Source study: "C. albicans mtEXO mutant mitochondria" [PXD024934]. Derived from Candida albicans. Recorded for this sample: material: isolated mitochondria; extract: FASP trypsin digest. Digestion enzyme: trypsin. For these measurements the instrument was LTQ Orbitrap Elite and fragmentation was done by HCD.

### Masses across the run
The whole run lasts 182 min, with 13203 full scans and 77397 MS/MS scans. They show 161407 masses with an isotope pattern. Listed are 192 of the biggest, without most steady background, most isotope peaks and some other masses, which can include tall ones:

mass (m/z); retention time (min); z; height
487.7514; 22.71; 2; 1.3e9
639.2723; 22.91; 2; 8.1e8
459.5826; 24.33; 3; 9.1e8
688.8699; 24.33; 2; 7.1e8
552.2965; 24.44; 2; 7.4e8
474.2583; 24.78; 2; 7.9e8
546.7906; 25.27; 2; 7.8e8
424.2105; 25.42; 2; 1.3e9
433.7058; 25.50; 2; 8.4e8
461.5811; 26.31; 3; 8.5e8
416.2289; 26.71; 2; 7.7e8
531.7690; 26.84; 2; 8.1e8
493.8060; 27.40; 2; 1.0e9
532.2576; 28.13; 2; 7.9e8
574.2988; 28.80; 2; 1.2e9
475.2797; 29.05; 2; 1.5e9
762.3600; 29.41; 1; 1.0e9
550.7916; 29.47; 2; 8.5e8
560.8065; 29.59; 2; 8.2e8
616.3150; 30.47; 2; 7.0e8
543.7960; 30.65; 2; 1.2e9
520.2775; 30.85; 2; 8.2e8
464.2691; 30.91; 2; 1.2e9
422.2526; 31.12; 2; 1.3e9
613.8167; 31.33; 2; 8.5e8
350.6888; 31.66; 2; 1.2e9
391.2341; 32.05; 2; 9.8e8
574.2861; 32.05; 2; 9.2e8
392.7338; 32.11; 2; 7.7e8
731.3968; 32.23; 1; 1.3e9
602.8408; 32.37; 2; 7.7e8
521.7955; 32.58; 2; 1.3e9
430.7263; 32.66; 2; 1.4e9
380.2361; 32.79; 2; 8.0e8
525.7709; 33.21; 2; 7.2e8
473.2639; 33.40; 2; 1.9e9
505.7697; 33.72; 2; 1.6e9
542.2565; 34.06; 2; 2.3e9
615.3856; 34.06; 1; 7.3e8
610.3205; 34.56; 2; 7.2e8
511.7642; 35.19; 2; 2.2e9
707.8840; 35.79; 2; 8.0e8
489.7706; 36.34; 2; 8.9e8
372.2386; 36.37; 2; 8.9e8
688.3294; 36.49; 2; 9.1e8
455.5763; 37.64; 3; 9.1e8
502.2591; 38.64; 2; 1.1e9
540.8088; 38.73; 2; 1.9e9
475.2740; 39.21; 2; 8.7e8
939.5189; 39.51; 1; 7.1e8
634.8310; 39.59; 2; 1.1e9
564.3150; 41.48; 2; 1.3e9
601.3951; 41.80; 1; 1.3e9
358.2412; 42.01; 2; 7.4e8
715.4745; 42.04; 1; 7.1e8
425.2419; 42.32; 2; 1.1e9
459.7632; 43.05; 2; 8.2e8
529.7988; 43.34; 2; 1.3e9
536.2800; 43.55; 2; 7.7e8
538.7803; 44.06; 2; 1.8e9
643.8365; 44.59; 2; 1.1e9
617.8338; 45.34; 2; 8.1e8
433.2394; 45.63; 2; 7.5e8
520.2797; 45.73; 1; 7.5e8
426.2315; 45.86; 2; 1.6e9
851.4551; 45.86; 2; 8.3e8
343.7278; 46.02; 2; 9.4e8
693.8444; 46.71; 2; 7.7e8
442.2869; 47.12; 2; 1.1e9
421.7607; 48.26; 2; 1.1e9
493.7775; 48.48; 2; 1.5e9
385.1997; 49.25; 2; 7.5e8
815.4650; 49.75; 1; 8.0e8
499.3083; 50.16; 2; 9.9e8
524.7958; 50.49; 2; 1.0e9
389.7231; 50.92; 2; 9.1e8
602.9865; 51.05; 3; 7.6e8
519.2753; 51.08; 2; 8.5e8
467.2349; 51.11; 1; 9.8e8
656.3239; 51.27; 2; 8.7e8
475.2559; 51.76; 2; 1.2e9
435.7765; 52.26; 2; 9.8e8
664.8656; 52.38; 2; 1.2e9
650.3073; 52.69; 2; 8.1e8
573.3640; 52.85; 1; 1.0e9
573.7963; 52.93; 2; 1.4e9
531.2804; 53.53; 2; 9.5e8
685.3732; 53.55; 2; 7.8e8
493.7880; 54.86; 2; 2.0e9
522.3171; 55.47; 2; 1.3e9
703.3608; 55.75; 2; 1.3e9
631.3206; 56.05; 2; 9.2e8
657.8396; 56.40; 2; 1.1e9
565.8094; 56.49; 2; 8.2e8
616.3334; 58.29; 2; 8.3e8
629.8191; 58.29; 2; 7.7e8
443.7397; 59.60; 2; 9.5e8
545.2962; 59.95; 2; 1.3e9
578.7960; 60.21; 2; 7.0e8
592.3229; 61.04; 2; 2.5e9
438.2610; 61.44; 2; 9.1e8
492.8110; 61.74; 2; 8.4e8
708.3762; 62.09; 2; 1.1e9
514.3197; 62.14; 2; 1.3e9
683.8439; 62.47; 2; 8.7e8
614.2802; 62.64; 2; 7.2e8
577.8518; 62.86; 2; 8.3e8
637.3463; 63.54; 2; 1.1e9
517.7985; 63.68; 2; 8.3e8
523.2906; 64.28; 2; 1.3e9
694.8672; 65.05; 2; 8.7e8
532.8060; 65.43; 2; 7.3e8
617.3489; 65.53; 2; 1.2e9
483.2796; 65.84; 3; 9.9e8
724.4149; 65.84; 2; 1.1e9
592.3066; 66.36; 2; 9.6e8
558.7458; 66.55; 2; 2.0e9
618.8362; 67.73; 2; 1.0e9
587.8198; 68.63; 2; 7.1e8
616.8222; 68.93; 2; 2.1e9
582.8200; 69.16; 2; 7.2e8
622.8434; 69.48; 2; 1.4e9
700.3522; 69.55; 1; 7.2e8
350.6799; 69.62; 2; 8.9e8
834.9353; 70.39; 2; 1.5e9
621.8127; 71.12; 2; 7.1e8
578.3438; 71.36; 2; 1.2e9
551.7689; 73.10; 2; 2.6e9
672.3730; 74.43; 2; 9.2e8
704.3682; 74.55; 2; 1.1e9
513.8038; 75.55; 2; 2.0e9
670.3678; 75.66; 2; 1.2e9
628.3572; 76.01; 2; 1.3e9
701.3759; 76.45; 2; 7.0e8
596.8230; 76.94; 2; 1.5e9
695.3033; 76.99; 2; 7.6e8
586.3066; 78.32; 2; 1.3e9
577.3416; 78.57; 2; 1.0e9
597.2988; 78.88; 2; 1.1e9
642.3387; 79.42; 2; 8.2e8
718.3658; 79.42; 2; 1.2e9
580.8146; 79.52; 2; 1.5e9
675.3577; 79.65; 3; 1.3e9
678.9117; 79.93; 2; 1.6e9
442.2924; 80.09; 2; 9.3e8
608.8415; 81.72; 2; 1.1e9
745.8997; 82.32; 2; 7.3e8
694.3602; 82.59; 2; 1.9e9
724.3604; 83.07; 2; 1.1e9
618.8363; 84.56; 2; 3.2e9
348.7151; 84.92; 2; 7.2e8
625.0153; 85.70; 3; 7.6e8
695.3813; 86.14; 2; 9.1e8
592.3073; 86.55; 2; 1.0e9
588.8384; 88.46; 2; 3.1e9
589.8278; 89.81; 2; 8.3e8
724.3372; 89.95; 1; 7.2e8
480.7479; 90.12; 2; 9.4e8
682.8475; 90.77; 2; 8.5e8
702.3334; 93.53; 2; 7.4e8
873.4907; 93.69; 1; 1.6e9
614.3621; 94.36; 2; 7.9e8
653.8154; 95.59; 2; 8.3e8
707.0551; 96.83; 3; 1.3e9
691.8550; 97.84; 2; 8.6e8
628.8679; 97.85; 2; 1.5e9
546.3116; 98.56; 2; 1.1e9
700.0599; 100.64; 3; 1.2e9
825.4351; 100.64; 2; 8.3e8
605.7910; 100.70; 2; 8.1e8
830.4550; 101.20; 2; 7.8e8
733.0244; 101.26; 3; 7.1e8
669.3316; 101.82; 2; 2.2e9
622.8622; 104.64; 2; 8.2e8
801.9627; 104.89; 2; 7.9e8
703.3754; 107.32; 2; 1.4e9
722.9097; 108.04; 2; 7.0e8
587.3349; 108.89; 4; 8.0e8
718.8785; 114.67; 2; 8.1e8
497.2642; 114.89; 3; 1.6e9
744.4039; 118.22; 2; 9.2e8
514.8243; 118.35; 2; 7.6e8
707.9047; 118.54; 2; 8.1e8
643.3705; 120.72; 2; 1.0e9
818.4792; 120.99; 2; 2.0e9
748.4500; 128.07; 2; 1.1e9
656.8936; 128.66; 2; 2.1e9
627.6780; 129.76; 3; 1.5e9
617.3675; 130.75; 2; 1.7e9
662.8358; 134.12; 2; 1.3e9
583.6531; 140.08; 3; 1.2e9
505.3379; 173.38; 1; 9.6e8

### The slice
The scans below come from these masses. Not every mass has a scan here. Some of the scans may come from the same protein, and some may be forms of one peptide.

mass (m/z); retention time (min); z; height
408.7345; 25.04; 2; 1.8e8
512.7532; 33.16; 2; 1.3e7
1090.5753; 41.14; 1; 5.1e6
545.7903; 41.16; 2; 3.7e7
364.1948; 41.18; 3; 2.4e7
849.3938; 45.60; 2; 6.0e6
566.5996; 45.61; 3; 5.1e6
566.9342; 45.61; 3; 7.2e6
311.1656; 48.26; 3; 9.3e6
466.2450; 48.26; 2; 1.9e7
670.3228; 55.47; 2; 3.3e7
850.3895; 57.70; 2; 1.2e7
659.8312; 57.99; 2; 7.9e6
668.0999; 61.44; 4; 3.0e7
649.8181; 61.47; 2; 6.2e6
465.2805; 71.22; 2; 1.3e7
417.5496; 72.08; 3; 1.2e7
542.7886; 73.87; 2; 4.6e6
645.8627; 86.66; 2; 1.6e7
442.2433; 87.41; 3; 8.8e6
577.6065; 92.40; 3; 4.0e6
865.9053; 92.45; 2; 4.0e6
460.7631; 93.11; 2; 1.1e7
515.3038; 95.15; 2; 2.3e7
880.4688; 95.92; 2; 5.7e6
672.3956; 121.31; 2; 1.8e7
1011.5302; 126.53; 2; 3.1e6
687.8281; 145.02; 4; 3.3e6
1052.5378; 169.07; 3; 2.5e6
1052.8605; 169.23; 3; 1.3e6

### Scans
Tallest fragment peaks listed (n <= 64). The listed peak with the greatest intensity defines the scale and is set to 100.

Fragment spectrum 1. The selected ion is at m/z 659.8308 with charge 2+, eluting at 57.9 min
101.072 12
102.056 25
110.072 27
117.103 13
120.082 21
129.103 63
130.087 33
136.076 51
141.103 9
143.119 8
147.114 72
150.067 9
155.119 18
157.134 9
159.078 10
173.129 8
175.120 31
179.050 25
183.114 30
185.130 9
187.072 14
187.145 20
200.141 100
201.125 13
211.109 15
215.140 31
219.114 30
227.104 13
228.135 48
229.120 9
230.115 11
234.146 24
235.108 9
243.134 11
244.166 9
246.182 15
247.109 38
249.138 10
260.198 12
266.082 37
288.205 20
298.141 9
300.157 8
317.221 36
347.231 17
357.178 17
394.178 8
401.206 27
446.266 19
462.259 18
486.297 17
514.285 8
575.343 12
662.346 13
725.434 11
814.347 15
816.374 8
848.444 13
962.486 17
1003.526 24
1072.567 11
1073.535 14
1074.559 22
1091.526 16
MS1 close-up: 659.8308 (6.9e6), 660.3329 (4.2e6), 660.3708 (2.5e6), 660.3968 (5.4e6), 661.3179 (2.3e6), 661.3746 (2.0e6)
Best candidate: NLENGTDIDISK (firm, 99%)
Source protein: N-acetylphosphatidylethanolamine-hydrolyzing phospholipase D (CAALFM_C100470CA, Q5ABA9)
Ion assignments:
mz,ion
147.114,y1
234.146,y2
347.231,y3
462.259,y4
575.343,y5
848.444,y8
962.486,y9
1091.526,y10
228.135,b2
357.178,b3
129.103,y1-H2O
130.087,y1-NH3
211.109,b2-NH3
200.141,a2
102.056,immonium E

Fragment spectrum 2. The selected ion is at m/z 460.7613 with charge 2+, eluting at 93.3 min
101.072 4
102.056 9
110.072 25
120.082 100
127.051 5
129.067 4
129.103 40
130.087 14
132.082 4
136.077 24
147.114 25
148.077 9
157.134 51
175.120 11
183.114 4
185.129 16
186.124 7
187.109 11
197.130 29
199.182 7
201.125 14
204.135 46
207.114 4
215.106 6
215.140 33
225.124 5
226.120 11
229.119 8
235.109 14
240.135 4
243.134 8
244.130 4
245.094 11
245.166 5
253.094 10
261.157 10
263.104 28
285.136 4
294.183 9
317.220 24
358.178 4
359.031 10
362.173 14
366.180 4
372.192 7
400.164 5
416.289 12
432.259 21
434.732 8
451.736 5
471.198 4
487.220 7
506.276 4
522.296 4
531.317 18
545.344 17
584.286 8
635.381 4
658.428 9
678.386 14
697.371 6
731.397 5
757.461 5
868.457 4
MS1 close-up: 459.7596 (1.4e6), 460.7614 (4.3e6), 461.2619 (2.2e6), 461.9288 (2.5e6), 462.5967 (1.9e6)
Best candidate: ELFDVIGK (firm, 99%)
Source protein: N-acetylphosphatidylethanolamine-hydrolyzing phospholipase D (CAALFM_C100470CA, Q5ABA9)
Ion assignments:
mz,ion
147.114,y1
204.135,y2
317.220,y3
416.289,y4
531.317,y5
678.386,y6
243.134,b2
129.103,y1-H2O
130.087,y1-NH3
186.124,y2-H2O
187.109,y2-NH3
225.124,b2-H2O
372.192,b3-H2O
487.220,b4-H2O
102.056,a1
215.140,a2
362.173,internal-FDV
120.082,immonium F

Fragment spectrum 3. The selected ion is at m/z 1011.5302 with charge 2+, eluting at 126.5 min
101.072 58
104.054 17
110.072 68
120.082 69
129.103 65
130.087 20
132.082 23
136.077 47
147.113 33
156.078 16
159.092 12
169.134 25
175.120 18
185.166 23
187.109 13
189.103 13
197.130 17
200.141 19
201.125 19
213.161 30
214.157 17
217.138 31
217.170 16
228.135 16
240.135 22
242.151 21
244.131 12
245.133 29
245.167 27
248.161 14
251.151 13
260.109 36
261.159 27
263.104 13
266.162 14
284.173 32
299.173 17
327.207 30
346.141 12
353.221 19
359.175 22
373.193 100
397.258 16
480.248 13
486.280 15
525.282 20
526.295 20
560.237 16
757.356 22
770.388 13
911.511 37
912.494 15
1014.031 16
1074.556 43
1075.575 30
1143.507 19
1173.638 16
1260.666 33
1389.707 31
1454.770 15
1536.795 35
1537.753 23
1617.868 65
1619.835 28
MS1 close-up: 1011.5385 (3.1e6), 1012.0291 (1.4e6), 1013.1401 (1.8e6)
Best candidate: IMQLFESVYGNTIELHK (firm, 99%)
Source protein: N-acetylphosphatidylethanolamine-hydrolyzing phospholipase D (CAALFM_C100470CA, Q5ABA9)
Ion assignments:
mz,ion
147.113,y1
284.173,y2
397.258,y3
526.295,y4
911.511,y8
1074.556,y9
1173.638,y10
1260.666,y11
1389.707,y12
1536.795,y13
245.133,b2
373.193,b3
486.280,b4
129.103,y1-H2O
130.087,y1-NH3
266.162,y2-H2O
217.138,a2
187.109,internal-SV
214.157,internal-QL-CO
242.151,internal-QL
251.151,internal-LH
260.109,internal-MQ
261.159,internal-LF
101.072,immonium Q
104.054,immonium M
110.072,immonium H
120.082,immonium F
136.077,immonium Y

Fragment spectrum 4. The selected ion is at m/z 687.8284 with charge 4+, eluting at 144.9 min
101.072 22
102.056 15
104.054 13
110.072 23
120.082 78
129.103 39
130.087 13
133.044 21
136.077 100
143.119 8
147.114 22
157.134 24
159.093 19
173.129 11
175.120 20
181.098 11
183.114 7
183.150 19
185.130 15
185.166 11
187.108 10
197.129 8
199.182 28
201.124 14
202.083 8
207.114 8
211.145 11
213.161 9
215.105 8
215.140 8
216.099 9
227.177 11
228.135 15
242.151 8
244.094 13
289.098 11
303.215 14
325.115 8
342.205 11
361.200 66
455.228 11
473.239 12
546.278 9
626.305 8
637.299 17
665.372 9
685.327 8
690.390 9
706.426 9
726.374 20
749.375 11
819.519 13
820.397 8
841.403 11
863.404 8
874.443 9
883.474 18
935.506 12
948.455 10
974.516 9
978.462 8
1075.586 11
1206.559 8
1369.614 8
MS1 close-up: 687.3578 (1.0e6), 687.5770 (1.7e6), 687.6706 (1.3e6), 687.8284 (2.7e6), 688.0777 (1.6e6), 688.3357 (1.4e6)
Best candidate: QSGSLPIYC(cam)QMIYDLHDHIDWR isolated at M+1 (good, 90%)
Source protein: SURF1-like protein (SHY1, Q5APC5)
Ion assignments:
mz,ion
175.120,y1
361.200,y2
726.374,y5
841.403,y6
978.462,y7
546.278,y8++
685.327,y10++
216.099,b2
473.239,b5
455.228,b5-H2O
665.372,b7-H2O
101.072,a1
104.054,immonium M
110.072,immonium H
133.044,immonium C(cam)
136.077,immonium Y
159.093,immonium W

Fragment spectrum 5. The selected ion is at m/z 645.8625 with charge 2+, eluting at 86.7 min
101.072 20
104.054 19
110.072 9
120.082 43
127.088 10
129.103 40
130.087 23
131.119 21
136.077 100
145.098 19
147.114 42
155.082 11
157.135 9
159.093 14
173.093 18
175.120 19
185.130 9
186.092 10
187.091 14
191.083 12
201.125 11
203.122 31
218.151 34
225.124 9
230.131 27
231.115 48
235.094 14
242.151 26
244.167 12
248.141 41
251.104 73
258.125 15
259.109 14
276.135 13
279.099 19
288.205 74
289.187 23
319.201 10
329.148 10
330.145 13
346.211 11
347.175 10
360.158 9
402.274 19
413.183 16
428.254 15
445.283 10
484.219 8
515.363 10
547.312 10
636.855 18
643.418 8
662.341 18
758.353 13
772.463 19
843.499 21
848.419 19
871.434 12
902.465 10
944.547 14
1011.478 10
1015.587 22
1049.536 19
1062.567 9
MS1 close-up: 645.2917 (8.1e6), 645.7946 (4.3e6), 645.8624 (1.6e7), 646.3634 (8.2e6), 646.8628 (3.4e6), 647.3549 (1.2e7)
Best candidate: QFATAEQLLAAK (firm, 99%)
Source protein: SURF1-like protein (SHY1, Q5APC5)
Ion assignments:
mz,ion
147.114,y1
218.151,y2
289.187,y3
402.274,y4
515.363,y5
643.418,y6
772.463,y7
843.499,y8
944.547,y9
1015.587,y10
276.135,b2
347.175,b3
129.103,y1-H2O
130.087,y1-NH3
201.125,y2-NH3
258.125,b2-H2O
259.109,b2-NH3
330.145,b3-NH3
758.353,b7-H2O
871.434,b8-H2O
101.072,a1
248.141,a2
636.855,prec-H2O++
329.148,internal-AEQ
120.082,immonium F
Probable co-eluting peptide: DYYWDVETAK, charge 2, m/z 645.29; its peaks: b2 279.099, y3 319.201, y5 547.312, y6 662.341, y7 848.419, y8 1011.478

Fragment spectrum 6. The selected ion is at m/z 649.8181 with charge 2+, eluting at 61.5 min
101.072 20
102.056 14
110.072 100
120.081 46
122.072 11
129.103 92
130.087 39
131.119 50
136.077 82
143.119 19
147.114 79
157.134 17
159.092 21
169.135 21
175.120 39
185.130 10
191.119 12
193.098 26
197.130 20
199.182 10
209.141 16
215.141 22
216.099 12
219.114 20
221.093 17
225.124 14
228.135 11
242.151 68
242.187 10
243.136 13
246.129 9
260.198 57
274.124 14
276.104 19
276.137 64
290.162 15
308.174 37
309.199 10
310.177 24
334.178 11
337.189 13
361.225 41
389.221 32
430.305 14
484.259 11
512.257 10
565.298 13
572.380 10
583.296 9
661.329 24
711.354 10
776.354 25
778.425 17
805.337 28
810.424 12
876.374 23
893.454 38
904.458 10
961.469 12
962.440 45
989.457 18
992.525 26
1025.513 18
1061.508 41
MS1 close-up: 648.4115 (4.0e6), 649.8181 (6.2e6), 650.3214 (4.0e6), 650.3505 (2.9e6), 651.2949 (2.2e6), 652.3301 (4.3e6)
Best candidate: IC(cam)SQVQASFMK (good, 90%)
Source protein: N-acetylphosphatidylethanolamine-hydrolyzing phospholipase D (CAALFM_C100470CA, Q5ABA9)
Ion assignments:
mz,ion
147.114,y1
512.257,y4
583.296,y5
711.354,y6
810.424,y7
1025.513,y9
274.124,b2
129.103,y1-H2O
130.087,y1-NH3
246.129,a2
101.072,immonium Q
120.081,immonium F

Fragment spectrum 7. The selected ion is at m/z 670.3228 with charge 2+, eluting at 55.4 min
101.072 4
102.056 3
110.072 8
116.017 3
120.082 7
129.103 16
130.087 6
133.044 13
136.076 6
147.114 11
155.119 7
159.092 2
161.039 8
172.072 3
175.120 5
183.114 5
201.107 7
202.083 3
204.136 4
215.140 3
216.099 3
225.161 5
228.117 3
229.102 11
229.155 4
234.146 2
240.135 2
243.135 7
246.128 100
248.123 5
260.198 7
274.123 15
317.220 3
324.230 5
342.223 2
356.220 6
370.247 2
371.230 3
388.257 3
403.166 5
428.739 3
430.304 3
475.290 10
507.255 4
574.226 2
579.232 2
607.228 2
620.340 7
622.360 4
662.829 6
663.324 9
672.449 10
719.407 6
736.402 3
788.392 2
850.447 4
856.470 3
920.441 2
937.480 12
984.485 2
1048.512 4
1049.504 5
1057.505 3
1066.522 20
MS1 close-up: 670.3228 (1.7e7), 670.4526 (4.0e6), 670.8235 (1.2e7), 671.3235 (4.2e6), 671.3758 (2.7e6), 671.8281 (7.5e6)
Best candidate: C(cam)IESNNFSQLK (firm, 99%)
Source protein: N-acetylphosphatidylethanolamine-hydrolyzing phospholipase D (CAALFM_C100470CA, Q5ABA9)
Ion assignments:
mz,ion
147.114,y1
260.198,y2
388.257,y3
475.290,y4
622.360,y5
736.402,y6
850.447,y7
937.480,y8
1066.522,y9
274.123,b2
403.166,b3
129.103,y1-H2O
130.087,y1-NH3
370.247,y3-H2O
371.230,y3-NH3
1048.512,y9-H2O
1049.504,y9-NH3
133.044,a1
246.128,a2
202.083,internal-SN
215.140,internal-IE-CO
216.099,internal-SQ
243.135,internal-IE
101.072,immonium Q
102.056,immonium E
120.082,immonium F

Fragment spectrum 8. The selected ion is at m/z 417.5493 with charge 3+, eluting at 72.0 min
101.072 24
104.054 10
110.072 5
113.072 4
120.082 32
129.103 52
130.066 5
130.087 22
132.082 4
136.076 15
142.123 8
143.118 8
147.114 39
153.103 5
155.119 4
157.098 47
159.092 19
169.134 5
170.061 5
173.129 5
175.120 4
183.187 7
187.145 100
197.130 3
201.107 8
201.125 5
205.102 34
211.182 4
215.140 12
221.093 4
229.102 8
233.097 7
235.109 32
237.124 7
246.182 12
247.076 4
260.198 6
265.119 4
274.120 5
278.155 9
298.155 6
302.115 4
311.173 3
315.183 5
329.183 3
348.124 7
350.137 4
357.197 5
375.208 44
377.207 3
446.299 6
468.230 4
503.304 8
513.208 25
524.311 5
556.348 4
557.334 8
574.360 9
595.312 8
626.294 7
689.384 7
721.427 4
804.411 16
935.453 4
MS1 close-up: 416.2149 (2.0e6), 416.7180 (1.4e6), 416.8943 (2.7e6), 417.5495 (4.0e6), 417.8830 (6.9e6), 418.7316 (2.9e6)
Best candidate: TLTMDWKPMK (firm, 99%)
Source protein: SURF1-like protein (SHY1, Q5APC5)
Ion assignments:
mz,ion
147.114,y1
278.155,y2
375.208,y3
503.304,y4
689.384,y5
804.411,y6
935.453,y7
468.230,y7++
215.140,b2
129.103,y1-H2O
130.087,y1-NH3
357.197,y3-H2O
197.130,b2-H2O
187.145,a2
348.124,internal-TMD
104.054,immonium M
159.092,immonium W

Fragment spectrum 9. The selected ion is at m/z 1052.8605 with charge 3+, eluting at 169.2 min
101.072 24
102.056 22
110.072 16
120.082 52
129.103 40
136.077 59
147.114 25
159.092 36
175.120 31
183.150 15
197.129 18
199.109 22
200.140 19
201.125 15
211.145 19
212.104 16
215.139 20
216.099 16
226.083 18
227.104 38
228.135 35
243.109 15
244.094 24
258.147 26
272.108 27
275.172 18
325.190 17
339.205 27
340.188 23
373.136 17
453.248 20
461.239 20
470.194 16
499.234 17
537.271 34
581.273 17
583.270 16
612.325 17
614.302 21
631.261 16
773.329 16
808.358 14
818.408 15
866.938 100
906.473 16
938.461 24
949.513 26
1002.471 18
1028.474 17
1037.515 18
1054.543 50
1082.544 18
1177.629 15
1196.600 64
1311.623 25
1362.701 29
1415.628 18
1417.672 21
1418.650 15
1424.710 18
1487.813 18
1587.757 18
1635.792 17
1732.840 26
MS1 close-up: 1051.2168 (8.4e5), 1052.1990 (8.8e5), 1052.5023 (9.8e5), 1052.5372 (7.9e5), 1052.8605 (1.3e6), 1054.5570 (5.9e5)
Best candidate: C(cam)ENNLAAPVIPELPPNLDPSVIADFEYR isolated at M+3 (good, 90%)
Source protein: SURF1-like protein (SHY1, Q5APC5)
Ion assignments:
mz,ion
175.120,y1
614.302,y4
1196.600,y10
1311.623,y11
1424.710,y12
1635.792,y14
818.408,y14++
1732.840,y15
866.938,y15++
631.261,b5
773.329,b7
1082.544,b10
1054.543,a10
325.190,internal-PNL
339.205,internal-AAPV
340.188,internal-IPE
537.271,internal-PPNLD
102.056,immonium E
120.082,immonium F
136.077,immonium Y

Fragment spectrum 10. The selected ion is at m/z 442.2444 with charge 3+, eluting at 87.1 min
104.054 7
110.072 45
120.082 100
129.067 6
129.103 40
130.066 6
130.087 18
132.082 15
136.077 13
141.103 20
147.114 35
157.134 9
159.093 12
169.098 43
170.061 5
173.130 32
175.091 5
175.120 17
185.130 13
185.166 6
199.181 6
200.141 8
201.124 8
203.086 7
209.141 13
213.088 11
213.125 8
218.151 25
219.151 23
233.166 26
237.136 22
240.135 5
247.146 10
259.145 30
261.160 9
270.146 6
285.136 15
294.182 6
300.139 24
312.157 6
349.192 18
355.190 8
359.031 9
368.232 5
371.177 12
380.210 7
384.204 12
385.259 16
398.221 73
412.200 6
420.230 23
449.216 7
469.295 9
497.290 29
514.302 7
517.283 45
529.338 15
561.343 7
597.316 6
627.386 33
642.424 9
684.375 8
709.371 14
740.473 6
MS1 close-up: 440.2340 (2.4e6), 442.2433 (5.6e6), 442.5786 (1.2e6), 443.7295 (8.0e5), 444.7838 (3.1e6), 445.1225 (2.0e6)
Best candidate: LFHVPDVPAMAK (firm, 99%)
Source protein: SURF1-like protein (SHY1, Q5APC5)
Ion assignments:
mz,ion
147.114,y1
218.151,y2
349.192,y3
420.230,y4
517.283,y5
259.145,y5++
261.160,b2
398.221,b3
497.290,b4
709.371,b6
355.190,b6++
129.103,y1-H2O
130.087,y1-NH3
200.141,y2-H2O
201.124,y2-NH3
597.316,y11-H2O++
380.210,b3-H2O
233.166,a2
469.295,a4
141.103,internal-PA-CO
169.098,internal-PA
175.091,internal-AM-CO
203.086,internal-AM
209.141,internal-HV-CO
213.088,internal-PD
237.136,internal-HV
285.136,internal-FH
300.139,internal-PAM
312.157,internal-VPD
371.177,internal-PAMA
384.204,internal-FHV
449.216,internal-HVPD
104.054,immonium M
110.072,immonium H
120.082,immonium F

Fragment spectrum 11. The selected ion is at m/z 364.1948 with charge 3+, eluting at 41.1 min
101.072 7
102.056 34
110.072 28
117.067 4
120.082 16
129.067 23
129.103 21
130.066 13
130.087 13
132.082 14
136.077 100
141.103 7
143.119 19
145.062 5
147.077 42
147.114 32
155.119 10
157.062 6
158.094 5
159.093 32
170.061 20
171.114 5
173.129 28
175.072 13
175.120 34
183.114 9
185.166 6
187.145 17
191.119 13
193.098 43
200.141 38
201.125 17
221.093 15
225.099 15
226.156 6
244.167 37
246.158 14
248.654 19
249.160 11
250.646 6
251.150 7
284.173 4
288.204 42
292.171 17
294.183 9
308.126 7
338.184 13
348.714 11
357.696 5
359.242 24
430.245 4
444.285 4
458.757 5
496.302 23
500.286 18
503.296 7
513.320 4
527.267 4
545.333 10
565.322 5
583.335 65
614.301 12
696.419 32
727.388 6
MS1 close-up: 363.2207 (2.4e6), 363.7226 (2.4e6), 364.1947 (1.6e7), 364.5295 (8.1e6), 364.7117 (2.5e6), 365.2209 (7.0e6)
Best candidate: SSGYLSHLAR (firm, 99%)
Source protein: SURF1-like protein (SHY1, Q5APC5)
Ion assignments:
mz,ion
175.120,y1
246.158,y2
359.242,y3
496.302,y4
248.654,y4++
583.335,y5
292.171,y5++
696.419,y6
348.714,y6++
430.245,y7++
458.757,y8++
175.072,b2
158.094,y1-NH3
565.322,y5-H2O
157.062,b2-H2O
147.077,a2
308.126,internal-SGY
338.184,internal-LSH
110.072,immonium H
136.077,immonium Y

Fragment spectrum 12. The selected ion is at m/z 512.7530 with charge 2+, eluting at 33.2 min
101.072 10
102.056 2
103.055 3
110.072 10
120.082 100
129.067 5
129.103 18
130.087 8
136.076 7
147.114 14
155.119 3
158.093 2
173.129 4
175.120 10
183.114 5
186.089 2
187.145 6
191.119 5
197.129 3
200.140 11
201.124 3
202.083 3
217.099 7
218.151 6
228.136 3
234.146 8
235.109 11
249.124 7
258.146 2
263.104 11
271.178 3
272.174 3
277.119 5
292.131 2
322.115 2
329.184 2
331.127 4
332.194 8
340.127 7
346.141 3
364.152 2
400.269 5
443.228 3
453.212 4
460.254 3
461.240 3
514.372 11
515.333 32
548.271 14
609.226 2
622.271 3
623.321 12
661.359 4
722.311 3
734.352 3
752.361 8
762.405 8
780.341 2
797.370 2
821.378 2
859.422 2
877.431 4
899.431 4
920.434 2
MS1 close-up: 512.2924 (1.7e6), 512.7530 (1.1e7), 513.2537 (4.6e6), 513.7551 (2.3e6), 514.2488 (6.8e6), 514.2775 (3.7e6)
Best candidate: FDTISNEAK (firm, 99%)
Source protein: Processing of GAS1 and ALP protein 2 (CAALFM_CR02700WA, Q5A214)
Ion assignments:
mz,ion
147.114,y1
218.151,y2
461.240,y4
548.271,y5
661.359,y6
762.405,y7
877.431,y8
263.104,b2
364.152,b3
129.103,y1-H2O
130.087,y1-NH3
200.140,y2-H2O
201.124,y2-NH3
329.184,y3-H2O
443.228,y4-H2O
859.422,y8-H2O
346.141,b3-H2O
235.109,a2
202.083,internal-SN
331.127,internal-SNE
102.056,immonium E
120.082,immonium F

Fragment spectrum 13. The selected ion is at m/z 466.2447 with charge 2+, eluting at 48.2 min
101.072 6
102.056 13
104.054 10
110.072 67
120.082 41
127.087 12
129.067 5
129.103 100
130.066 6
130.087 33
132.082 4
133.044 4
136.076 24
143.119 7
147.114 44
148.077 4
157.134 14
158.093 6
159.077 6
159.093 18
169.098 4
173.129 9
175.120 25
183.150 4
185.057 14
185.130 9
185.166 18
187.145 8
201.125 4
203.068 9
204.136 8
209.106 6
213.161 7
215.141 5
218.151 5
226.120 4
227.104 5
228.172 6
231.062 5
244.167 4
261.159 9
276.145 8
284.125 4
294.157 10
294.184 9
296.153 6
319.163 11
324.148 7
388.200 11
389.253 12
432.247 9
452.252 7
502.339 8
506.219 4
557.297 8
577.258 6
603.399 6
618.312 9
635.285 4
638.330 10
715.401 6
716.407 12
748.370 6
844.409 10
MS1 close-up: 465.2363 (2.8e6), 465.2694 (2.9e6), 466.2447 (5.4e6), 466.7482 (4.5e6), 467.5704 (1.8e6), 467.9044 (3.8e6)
Best candidate: GVHWGTFK (firm, 99%)
Source protein: N-acetylphosphatidylethanolamine-hydrolyzing phospholipase D (CAALFM_C100470CA, Q5ABA9)
Ion assignments:
mz,ion
147.114,y1
294.184,y2
452.252,y4
638.330,y5
388.200,y6++
294.157,b3
130.087,y1-NH3
276.145,b3-H2O
129.103,a2
159.077,internal-GT
296.153,internal-HW-CO
324.148,internal-HW
110.072,immonium H
120.082,immonium F
159.093,immonium W

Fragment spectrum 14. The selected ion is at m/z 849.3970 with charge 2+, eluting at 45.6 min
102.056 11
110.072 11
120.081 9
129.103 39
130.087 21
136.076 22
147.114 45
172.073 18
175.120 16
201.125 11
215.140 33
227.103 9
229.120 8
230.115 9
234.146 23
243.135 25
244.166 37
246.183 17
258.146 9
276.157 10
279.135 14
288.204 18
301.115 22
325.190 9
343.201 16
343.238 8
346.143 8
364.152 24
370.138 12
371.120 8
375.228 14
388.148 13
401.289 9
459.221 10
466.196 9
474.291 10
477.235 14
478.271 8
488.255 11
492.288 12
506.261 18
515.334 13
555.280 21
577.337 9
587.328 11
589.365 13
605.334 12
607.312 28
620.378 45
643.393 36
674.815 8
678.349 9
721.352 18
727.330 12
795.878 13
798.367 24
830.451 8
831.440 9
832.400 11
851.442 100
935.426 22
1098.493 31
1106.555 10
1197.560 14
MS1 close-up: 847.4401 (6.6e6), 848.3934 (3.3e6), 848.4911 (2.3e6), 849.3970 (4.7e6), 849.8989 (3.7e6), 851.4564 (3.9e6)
Best candidate: NGESLVYHAGDTGYSK (firm, 99%)
Source protein: N-acetylphosphatidylethanolamine-hydrolyzing phospholipase D (CAALFM_C100470CA, Q5ABA9)
Ion assignments:
mz,ion
147.114,y1
234.146,y2
555.280,y5
727.330,y7
798.367,y8
935.426,y9
1098.493,y10
1197.560,y11
172.073,b2
301.115,b3
388.148,b4
129.103,y1-H2O
130.087,y1-NH3
370.138,b4-H2O
371.120,b4-NH3
102.056,immonium E
110.072,immonium H
136.076,immonium Y

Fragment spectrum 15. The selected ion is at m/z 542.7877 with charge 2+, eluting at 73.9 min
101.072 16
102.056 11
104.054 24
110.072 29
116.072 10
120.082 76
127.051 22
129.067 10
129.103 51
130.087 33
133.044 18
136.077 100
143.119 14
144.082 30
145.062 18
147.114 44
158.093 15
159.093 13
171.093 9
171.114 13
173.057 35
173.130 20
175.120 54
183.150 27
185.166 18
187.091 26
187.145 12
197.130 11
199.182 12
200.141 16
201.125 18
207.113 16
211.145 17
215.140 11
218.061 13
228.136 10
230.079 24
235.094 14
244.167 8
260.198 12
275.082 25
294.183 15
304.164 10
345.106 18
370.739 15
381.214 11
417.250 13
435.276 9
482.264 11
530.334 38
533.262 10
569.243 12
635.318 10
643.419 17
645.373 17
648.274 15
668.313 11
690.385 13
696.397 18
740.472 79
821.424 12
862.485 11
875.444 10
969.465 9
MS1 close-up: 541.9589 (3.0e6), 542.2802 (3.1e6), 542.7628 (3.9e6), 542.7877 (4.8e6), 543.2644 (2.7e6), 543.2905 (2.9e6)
Best candidate: N(deam)GGDPILIER (firm, 98%)
Source protein: SURF1-like protein (SHY1, Q5APC5)
Ion assignments:
mz,ion
175.120,y1
304.164,y2
417.250,y3
530.334,y4
643.419,y5
740.472,y6
370.739,y6++
173.057,b2
230.079,b3
345.106,b4
158.093,y1-NH3
145.062,a2
102.056,immonium E

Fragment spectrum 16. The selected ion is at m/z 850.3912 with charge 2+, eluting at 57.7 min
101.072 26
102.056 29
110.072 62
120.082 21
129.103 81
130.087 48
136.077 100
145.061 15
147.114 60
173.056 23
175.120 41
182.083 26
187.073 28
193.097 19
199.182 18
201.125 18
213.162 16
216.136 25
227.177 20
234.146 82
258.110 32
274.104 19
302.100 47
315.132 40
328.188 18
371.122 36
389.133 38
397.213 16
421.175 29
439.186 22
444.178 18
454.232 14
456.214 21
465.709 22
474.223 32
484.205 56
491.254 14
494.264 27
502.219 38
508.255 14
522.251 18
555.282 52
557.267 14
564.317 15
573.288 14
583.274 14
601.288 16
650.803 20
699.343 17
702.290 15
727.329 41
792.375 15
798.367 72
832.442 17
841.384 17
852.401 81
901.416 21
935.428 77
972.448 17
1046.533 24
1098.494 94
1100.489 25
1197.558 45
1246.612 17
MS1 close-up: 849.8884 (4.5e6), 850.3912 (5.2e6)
Best candidate: N(deam)GESLVYHAGDTGYSK isolated at M+1 (good, 90%)
Source protein: N-acetylphosphatidylethanolamine-hydrolyzing phospholipase D (CAALFM_C100470CA, Q5ABA9)
Ion assignments:
mz,ion
147.114,y1
234.146,y2
397.213,y3
454.232,y4
555.282,y5
727.329,y7
798.367,y8
935.428,y9
1098.494,y10
1197.558,y11
699.343,y13++
792.375,y15++
173.056,b2
302.100,b3
389.133,b4
502.219,b5
601.288,b6
901.416,b8
972.448,b9
129.103,y1-H2O
130.087,y1-NH3
216.136,y2-H2O
371.122,b4-H2O
484.205,b5-H2O
583.274,b6-H2O
145.061,a2
274.104,a3
474.223,a5
573.288,a6
841.384,prec-NH3++
187.073,internal-GE
201.125,internal-SL
213.162,internal-LV
102.056,immonium E
110.072,immonium H
136.077,immonium Y

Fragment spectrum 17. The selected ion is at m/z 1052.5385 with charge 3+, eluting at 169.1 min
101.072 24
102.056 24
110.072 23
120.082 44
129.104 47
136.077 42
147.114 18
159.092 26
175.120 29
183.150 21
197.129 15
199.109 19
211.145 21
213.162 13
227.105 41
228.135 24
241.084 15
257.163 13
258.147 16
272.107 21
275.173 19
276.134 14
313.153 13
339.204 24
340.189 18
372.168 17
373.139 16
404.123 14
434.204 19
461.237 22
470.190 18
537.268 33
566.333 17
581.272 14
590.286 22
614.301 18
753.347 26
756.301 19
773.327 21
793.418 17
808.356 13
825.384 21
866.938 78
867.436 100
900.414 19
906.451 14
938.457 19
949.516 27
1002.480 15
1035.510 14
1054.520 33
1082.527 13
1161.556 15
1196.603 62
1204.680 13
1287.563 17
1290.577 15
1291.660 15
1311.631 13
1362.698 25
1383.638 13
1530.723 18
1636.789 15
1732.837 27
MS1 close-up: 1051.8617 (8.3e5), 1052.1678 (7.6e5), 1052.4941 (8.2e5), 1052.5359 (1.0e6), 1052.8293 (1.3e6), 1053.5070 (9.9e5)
Best candidate: C(cam)ENNLAAPVIPELPPNLDPSVIADFEYR isolated at M+2 (tentative, 60%) / C(cam)ENNLAAPVIPELPPN(deam)LDPSVIADFEYR isolated at M+1 (speculative, 10%)
A deamidated peptide is hard to tell from a heavier isotope of the unmodified one.
Source protein: SURF1-like protein (SHY1, Q5APC5), if the peptide is right
Ion assignments for the leading candidate:
mz,ion
175.120,y1
614.301,y4
1196.603,y10
1311.631,y11
1732.837,y15
866.938,y15++
404.123,b3
773.327,b7
1082.527,b10
590.286,y10-NH3++
756.301,b7-NH3
1161.556,b11-H2O
339.204,internal-AAPV
340.189,internal-IPE
537.268,internal-PPNLD
102.056,immonium E
120.082,immonium F
136.077,immonium Y
867.436,y15++ isotope

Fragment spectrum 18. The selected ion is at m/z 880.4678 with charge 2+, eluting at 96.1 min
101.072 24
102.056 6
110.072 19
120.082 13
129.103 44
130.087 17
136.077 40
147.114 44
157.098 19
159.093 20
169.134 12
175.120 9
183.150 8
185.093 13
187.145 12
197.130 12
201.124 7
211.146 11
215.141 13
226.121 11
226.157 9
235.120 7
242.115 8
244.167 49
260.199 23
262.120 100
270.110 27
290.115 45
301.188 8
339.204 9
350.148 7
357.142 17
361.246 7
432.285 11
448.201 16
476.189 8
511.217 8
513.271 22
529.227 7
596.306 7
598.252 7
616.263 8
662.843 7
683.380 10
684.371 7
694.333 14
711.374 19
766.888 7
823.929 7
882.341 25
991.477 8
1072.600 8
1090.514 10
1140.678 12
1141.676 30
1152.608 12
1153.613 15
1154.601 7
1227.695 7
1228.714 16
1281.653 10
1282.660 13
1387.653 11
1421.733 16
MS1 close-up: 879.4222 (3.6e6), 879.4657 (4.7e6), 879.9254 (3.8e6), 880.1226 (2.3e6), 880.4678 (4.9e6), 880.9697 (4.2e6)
Best candidate: LPQPHDGAVEVEDILK (firm, 99%)
Source protein: N-acetylphosphatidylethanolamine-hydrolyzing phospholipase D (CAALFM_C100470CA, Q5ABA9)
Ion assignments:
mz,ion
147.114,y1
260.199,y2
1072.600,y10
662.843,y12++
1421.733,y13
711.374,y13++
823.929,y15++
211.146,b2
339.204,b3
1387.653,b13
694.333,b13++
129.103,y1-H2O
130.087,y1-NH3
766.888,y14-NH3++
183.150,a2
350.148,internal-PHD
101.072,immonium Q
102.056,immonium E
110.072,immonium H

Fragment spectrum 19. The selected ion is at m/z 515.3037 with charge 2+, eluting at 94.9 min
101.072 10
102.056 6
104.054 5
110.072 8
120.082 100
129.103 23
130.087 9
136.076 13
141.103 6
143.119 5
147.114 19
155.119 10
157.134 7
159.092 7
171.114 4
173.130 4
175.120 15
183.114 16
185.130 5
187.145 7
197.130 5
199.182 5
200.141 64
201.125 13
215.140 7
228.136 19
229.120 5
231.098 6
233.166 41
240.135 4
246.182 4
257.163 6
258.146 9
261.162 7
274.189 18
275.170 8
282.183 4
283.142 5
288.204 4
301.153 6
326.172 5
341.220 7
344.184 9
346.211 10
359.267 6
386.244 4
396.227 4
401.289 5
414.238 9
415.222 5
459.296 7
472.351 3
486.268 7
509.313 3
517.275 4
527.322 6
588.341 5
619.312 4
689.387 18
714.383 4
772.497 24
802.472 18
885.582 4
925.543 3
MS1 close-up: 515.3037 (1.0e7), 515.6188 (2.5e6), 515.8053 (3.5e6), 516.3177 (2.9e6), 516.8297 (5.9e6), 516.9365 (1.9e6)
Best candidate: NLLTELAQK (firm, 99%)
Source protein: N-acetylphosphatidylethanolamine-hydrolyzing phospholipase D (CAALFM_C100470CA, Q5ABA9)
Ion assignments:
mz,ion
147.114,y1
275.170,y2
346.211,y3
459.296,y4
588.341,y5
689.387,y6
802.472,y7
228.136,b2
341.220,b3
129.103,y1-H2O
130.087,y1-NH3
257.163,y2-H2O
258.146,y2-NH3
200.141,a2
326.172,internal-LTE-H2O
344.184,internal-LTE
415.222,internal-TELA
101.072,immonium Q
102.056,immonium E

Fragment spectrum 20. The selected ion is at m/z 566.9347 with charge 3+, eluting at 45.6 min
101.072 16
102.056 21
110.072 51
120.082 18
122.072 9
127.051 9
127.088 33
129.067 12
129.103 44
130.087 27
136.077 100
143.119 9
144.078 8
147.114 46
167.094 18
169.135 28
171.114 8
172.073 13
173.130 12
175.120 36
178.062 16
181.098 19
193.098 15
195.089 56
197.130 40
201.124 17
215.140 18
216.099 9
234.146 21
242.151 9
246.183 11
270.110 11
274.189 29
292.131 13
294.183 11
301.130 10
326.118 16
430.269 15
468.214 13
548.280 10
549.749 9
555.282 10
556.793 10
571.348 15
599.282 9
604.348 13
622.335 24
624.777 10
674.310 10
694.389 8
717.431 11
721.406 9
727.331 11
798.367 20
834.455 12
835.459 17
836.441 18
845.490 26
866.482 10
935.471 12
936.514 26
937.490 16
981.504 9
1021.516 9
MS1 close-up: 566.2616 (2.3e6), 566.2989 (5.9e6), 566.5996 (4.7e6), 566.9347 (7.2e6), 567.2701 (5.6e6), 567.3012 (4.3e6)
Best candidate: NGESLVYHAGDTGYSK isolated at M+1 (firm, 99%)
Source protein: N-acetylphosphatidylethanolamine-hydrolyzing phospholipase D (CAALFM_C100470CA, Q5ABA9)
Ion assignments:
mz,ion
147.114,y1
234.146,y2
555.282,y5
727.331,y7
798.367,y8
468.214,y9++
549.749,y10++
599.282,y11++
172.073,b2
129.103,y1-H2O
130.087,y1-NH3
144.078,a2
102.056,immonium E
110.072,immonium H
136.077,immonium Y

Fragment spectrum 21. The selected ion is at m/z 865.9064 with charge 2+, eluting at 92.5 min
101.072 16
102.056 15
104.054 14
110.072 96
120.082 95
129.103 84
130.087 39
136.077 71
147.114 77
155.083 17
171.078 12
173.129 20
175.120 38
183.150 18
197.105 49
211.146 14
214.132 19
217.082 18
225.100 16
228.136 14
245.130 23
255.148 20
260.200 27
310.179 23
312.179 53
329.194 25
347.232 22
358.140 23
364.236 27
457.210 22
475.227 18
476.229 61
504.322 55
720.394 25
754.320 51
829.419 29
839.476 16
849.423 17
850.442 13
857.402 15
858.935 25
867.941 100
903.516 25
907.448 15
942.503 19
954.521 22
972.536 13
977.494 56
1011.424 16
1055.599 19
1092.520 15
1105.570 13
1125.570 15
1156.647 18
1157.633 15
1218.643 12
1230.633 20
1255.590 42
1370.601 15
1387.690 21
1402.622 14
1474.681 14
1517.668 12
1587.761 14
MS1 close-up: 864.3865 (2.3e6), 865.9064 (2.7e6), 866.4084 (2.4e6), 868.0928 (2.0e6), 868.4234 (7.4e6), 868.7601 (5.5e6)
Best candidate: GRFDYDQEMFLGPR (firm, 99%)
Source protein: SURF1-like protein (SHY1, Q5APC5)
Ion assignments:
mz,ion
175.120,y1
329.194,y3
720.394,y6
849.423,y7
977.494,y8
1092.520,y9
1255.590,y10
1370.601,y11
1517.668,y12
214.132,b2
476.229,b4
754.320,b6
1011.424,b8
1402.622,b11
255.148,y2-NH3
197.105,b2-NH3
857.402,prec-NH3++
101.072,immonium Q
102.056,immonium E
104.054,immonium M
120.082,immonium F
136.077,immonium Y
Probable co-eluting peptide: TDSEAATLITSTIDHR, charge 2, m/z 865.94; its peaks: b2 217.082, y2 312.179, y7 829.419, y8 942.503, y9 1055.599, y10 1156.647

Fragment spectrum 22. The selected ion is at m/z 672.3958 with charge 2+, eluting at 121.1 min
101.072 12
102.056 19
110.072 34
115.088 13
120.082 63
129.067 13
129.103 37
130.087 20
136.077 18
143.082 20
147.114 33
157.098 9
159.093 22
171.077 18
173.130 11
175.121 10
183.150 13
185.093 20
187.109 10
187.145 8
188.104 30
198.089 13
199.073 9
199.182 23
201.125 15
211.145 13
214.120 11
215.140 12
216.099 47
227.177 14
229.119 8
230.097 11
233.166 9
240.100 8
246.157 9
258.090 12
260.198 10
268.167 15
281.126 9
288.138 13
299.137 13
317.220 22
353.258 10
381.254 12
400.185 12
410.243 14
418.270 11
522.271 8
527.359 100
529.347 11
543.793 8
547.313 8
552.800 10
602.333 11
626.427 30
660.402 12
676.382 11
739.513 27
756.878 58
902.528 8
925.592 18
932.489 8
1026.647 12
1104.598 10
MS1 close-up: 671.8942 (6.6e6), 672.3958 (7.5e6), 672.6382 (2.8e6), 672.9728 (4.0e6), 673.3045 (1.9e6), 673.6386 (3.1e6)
Best candidate: NTTTWIVPLGLK isolated at M+1 (firm, 99%)
Source protein: N-acetylphosphatidylethanolamine-hydrolyzing phospholipase D (CAALFM_C100470CA, Q5ABA9)
Ion assignments:
mz,ion
147.114,y1
260.198,y2
317.220,y3
527.359,y5
626.427,y6
739.513,y7
925.592,y8
1026.647,y9
216.099,b2
129.103,y1-H2O
130.087,y1-NH3
198.089,b2-H2O
199.073,b2-NH3
299.137,b3-H2O
400.185,b4-H2O
188.104,a2
268.167,internal-PLG
381.254,internal-PLGL
159.093,immonium W

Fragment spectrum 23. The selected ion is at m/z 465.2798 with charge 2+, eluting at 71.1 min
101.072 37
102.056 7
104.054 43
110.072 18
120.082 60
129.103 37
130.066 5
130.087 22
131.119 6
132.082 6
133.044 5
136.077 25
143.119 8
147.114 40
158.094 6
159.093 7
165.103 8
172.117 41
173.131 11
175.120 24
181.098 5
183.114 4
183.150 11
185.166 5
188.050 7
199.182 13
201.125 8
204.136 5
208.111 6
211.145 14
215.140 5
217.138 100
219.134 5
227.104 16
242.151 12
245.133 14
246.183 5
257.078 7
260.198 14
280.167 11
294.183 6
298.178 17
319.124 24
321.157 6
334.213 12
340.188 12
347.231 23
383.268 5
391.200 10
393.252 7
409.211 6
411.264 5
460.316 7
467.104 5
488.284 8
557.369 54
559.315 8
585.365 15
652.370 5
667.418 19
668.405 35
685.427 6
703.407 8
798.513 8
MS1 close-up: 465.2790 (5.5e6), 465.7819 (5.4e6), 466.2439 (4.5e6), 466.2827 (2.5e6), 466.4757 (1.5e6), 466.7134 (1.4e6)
Best candidate: MLQPLSIK (firm, 99%)
Source protein: N-acetylphosphatidylethanolamine-hydrolyzing phospholipase D (CAALFM_C100470CA, Q5ABA9)
Ion assignments:
mz,ion
147.114,y1
260.198,y2
347.231,y3
460.316,y4
557.369,y5
685.427,y6
798.513,y7
245.133,b2
129.103,y1-H2O
130.087,y1-NH3
667.418,y6-H2O
668.405,y6-NH3
334.213,y6-H2O++
217.138,a2
173.131,internal-LS-CO
183.114,internal-LS-H2O
183.150,internal-PL-CO
201.125,internal-LS
211.145,internal-PL
242.151,internal-LQ
280.167,internal-PLS-H2O
298.178,internal-PLS
411.264,internal-PLSI
101.072,immonium Q
104.054,immonium M

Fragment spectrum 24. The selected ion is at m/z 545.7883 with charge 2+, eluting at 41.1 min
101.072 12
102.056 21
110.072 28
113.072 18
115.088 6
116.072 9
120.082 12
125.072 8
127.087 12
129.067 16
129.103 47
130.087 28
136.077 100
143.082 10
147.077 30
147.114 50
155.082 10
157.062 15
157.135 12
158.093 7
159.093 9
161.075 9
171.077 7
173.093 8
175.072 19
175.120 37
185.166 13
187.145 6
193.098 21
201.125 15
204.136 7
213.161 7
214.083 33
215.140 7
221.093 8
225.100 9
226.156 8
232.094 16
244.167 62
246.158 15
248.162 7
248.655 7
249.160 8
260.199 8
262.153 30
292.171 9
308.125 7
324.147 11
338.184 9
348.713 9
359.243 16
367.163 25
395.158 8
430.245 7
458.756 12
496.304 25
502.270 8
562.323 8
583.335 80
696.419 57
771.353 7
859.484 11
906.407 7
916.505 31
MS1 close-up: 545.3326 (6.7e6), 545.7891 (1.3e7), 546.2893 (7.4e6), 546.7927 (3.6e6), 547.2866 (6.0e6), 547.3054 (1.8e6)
The same neutral mass as scan 11, in a different charge state and at about the same time. Shared peaks include scan 11's y3, y4, y5, y5++, y6, y6++, y7++ and y8++.
Best candidate: SSGYLSHLAR (firm, 99%)
Source protein: SURF1-like protein (SHY1, Q5APC5)
Ion assignments:
mz,ion
175.120,y1
246.158,y2
359.243,y3
496.304,y4
583.335,y5
292.171,y5++
696.419,y6
348.713,y6++
859.484,y7
430.245,y7++
916.505,y8
458.756,y8++
502.270,y9++
175.072,b2
232.094,b3
395.158,b4
158.093,y1-NH3
157.062,b2-H2O
214.083,b3-H2O
147.077,a2
367.163,a4
193.098,internal-GY-CO
201.125,internal-LS
221.093,internal-GY
225.100,internal-SH
308.125,internal-SGY
338.184,internal-LSH
110.072,immonium H
136.077,immonium Y

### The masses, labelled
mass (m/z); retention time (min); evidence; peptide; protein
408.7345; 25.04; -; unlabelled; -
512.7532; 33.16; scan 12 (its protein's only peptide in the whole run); FDTISNEAK; Processing of GAS1 and ALP protein 2 (Q5A214) (rests on one peptide)
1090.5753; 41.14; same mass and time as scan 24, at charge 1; SSGYLSHLAR; SHY1
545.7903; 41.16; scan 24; SSGYLSHLAR; SHY1
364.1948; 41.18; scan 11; SSGYLSHLAR; SHY1
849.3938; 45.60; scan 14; NGESLVYHAGDTGYSK; N-acetylphosphatidylethanolamine-hydrolyzing phospholipase D (Q5ABA9)
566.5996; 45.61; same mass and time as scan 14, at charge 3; NGESLVYHAGDTGYSK; N-acetylphosphatidylethanolamine-hydrolyzing phospholipase D (Q5ABA9)
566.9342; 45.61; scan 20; NGESLVYHAGDTGYSK isolated at M+1; N-acetylphosphatidylethanolamine-hydrolyzing phospholipase D (Q5ABA9)
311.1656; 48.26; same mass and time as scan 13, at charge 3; GVHWGTFK; N-acetylphosphatidylethanolamine-hydrolyzing phospholipase D (Q5ABA9)
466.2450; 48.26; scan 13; GVHWGTFK; N-acetylphosphatidylethanolamine-hydrolyzing phospholipase D (Q5ABA9)
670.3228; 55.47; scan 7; C(cam)IESNNFSQLK; N-acetylphosphatidylethanolamine-hydrolyzing phospholipase D (Q5ABA9)
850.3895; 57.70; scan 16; N(deam)GESLVYHAGDTGYSK isolated at M+1; N-acetylphosphatidylethanolamine-hydrolyzing phospholipase D (Q5ABA9)
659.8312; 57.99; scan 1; NLENGTDIDISK; N-acetylphosphatidylethanolamine-hydrolyzing phospholipase D (Q5ABA9)
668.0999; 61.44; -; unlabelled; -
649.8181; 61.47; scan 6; IC(cam)SQVQASFMK; N-acetylphosphatidylethanolamine-hydrolyzing phospholipase D (Q5ABA9)
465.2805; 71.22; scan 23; MLQPLSIK; N-acetylphosphatidylethanolamine-hydrolyzing phospholipase D (Q5ABA9)
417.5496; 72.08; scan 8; TLTMDWKPMK; SHY1
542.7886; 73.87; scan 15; N(deam)GGDPILIER; SHY1
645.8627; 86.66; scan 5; QFATAEQLLAAK; SHY1
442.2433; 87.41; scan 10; LFHVPDVPAMAK; SHY1
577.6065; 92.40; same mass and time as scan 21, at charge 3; GRFDYDQEMFLGPR; SHY1
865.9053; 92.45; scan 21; GRFDYDQEMFLGPR; SHY1
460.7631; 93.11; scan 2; ELFDVIGK; N-acetylphosphatidylethanolamine-hydrolyzing phospholipase D (Q5ABA9)
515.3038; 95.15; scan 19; NLLTELAQK; N-acetylphosphatidylethanolamine-hydrolyzing phospholipase D (Q5ABA9)
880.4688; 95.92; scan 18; LPQPHDGAVEVEDILK; N-acetylphosphatidylethanolamine-hydrolyzing phospholipase D (Q5ABA9)
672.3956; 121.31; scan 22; NTTTWIVPLGLK isolated at M+1; N-acetylphosphatidylethanolamine-hydrolyzing phospholipase D (Q5ABA9)
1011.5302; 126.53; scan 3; IMQLFESVYGNTIELHK; N-acetylphosphatidylethanolamine-hydrolyzing phospholipase D (Q5ABA9)
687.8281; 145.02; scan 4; QSGSLPIYC(cam)QMIYDLHDHIDWR isolated at M+1; SHY1
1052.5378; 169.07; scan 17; C(cam)ENNLAAPVIPELPPNLDPSVIADFEYR isolated at M+2 (uncertain); SHY1, if the peptide is right
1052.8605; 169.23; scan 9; C(cam)ENNLAAPVIPELPPNLDPSVIADFEYR isolated at M+3; SHY1

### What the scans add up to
- Scans 1, 2, 3, 6, 7, 13, 14, 16, 18, 19, 20, 22 and 23: 11 peptides of N-acetylphosphatidylethanolamine-hydrolyzing phospholipase D (CAALFM_C100470CA, Q5ABA9). These scans cover residues 1-8, 43-54, 84-100, 102-117, 136-146, 241-252, 317-340, 374-392 and 403-411 of its 441 residues.
- Scans 4, 5, 8, 9, 10, 11, 15, 21 and 24: 8 peptides of SURF1-like protein (SHY1, Q5APC5). These scans cover residues 26-35, 89-116, 122-135, 153-162, 176-185, 215-248 and 340-351 of its 359 residues. Scan 17 may belong here too.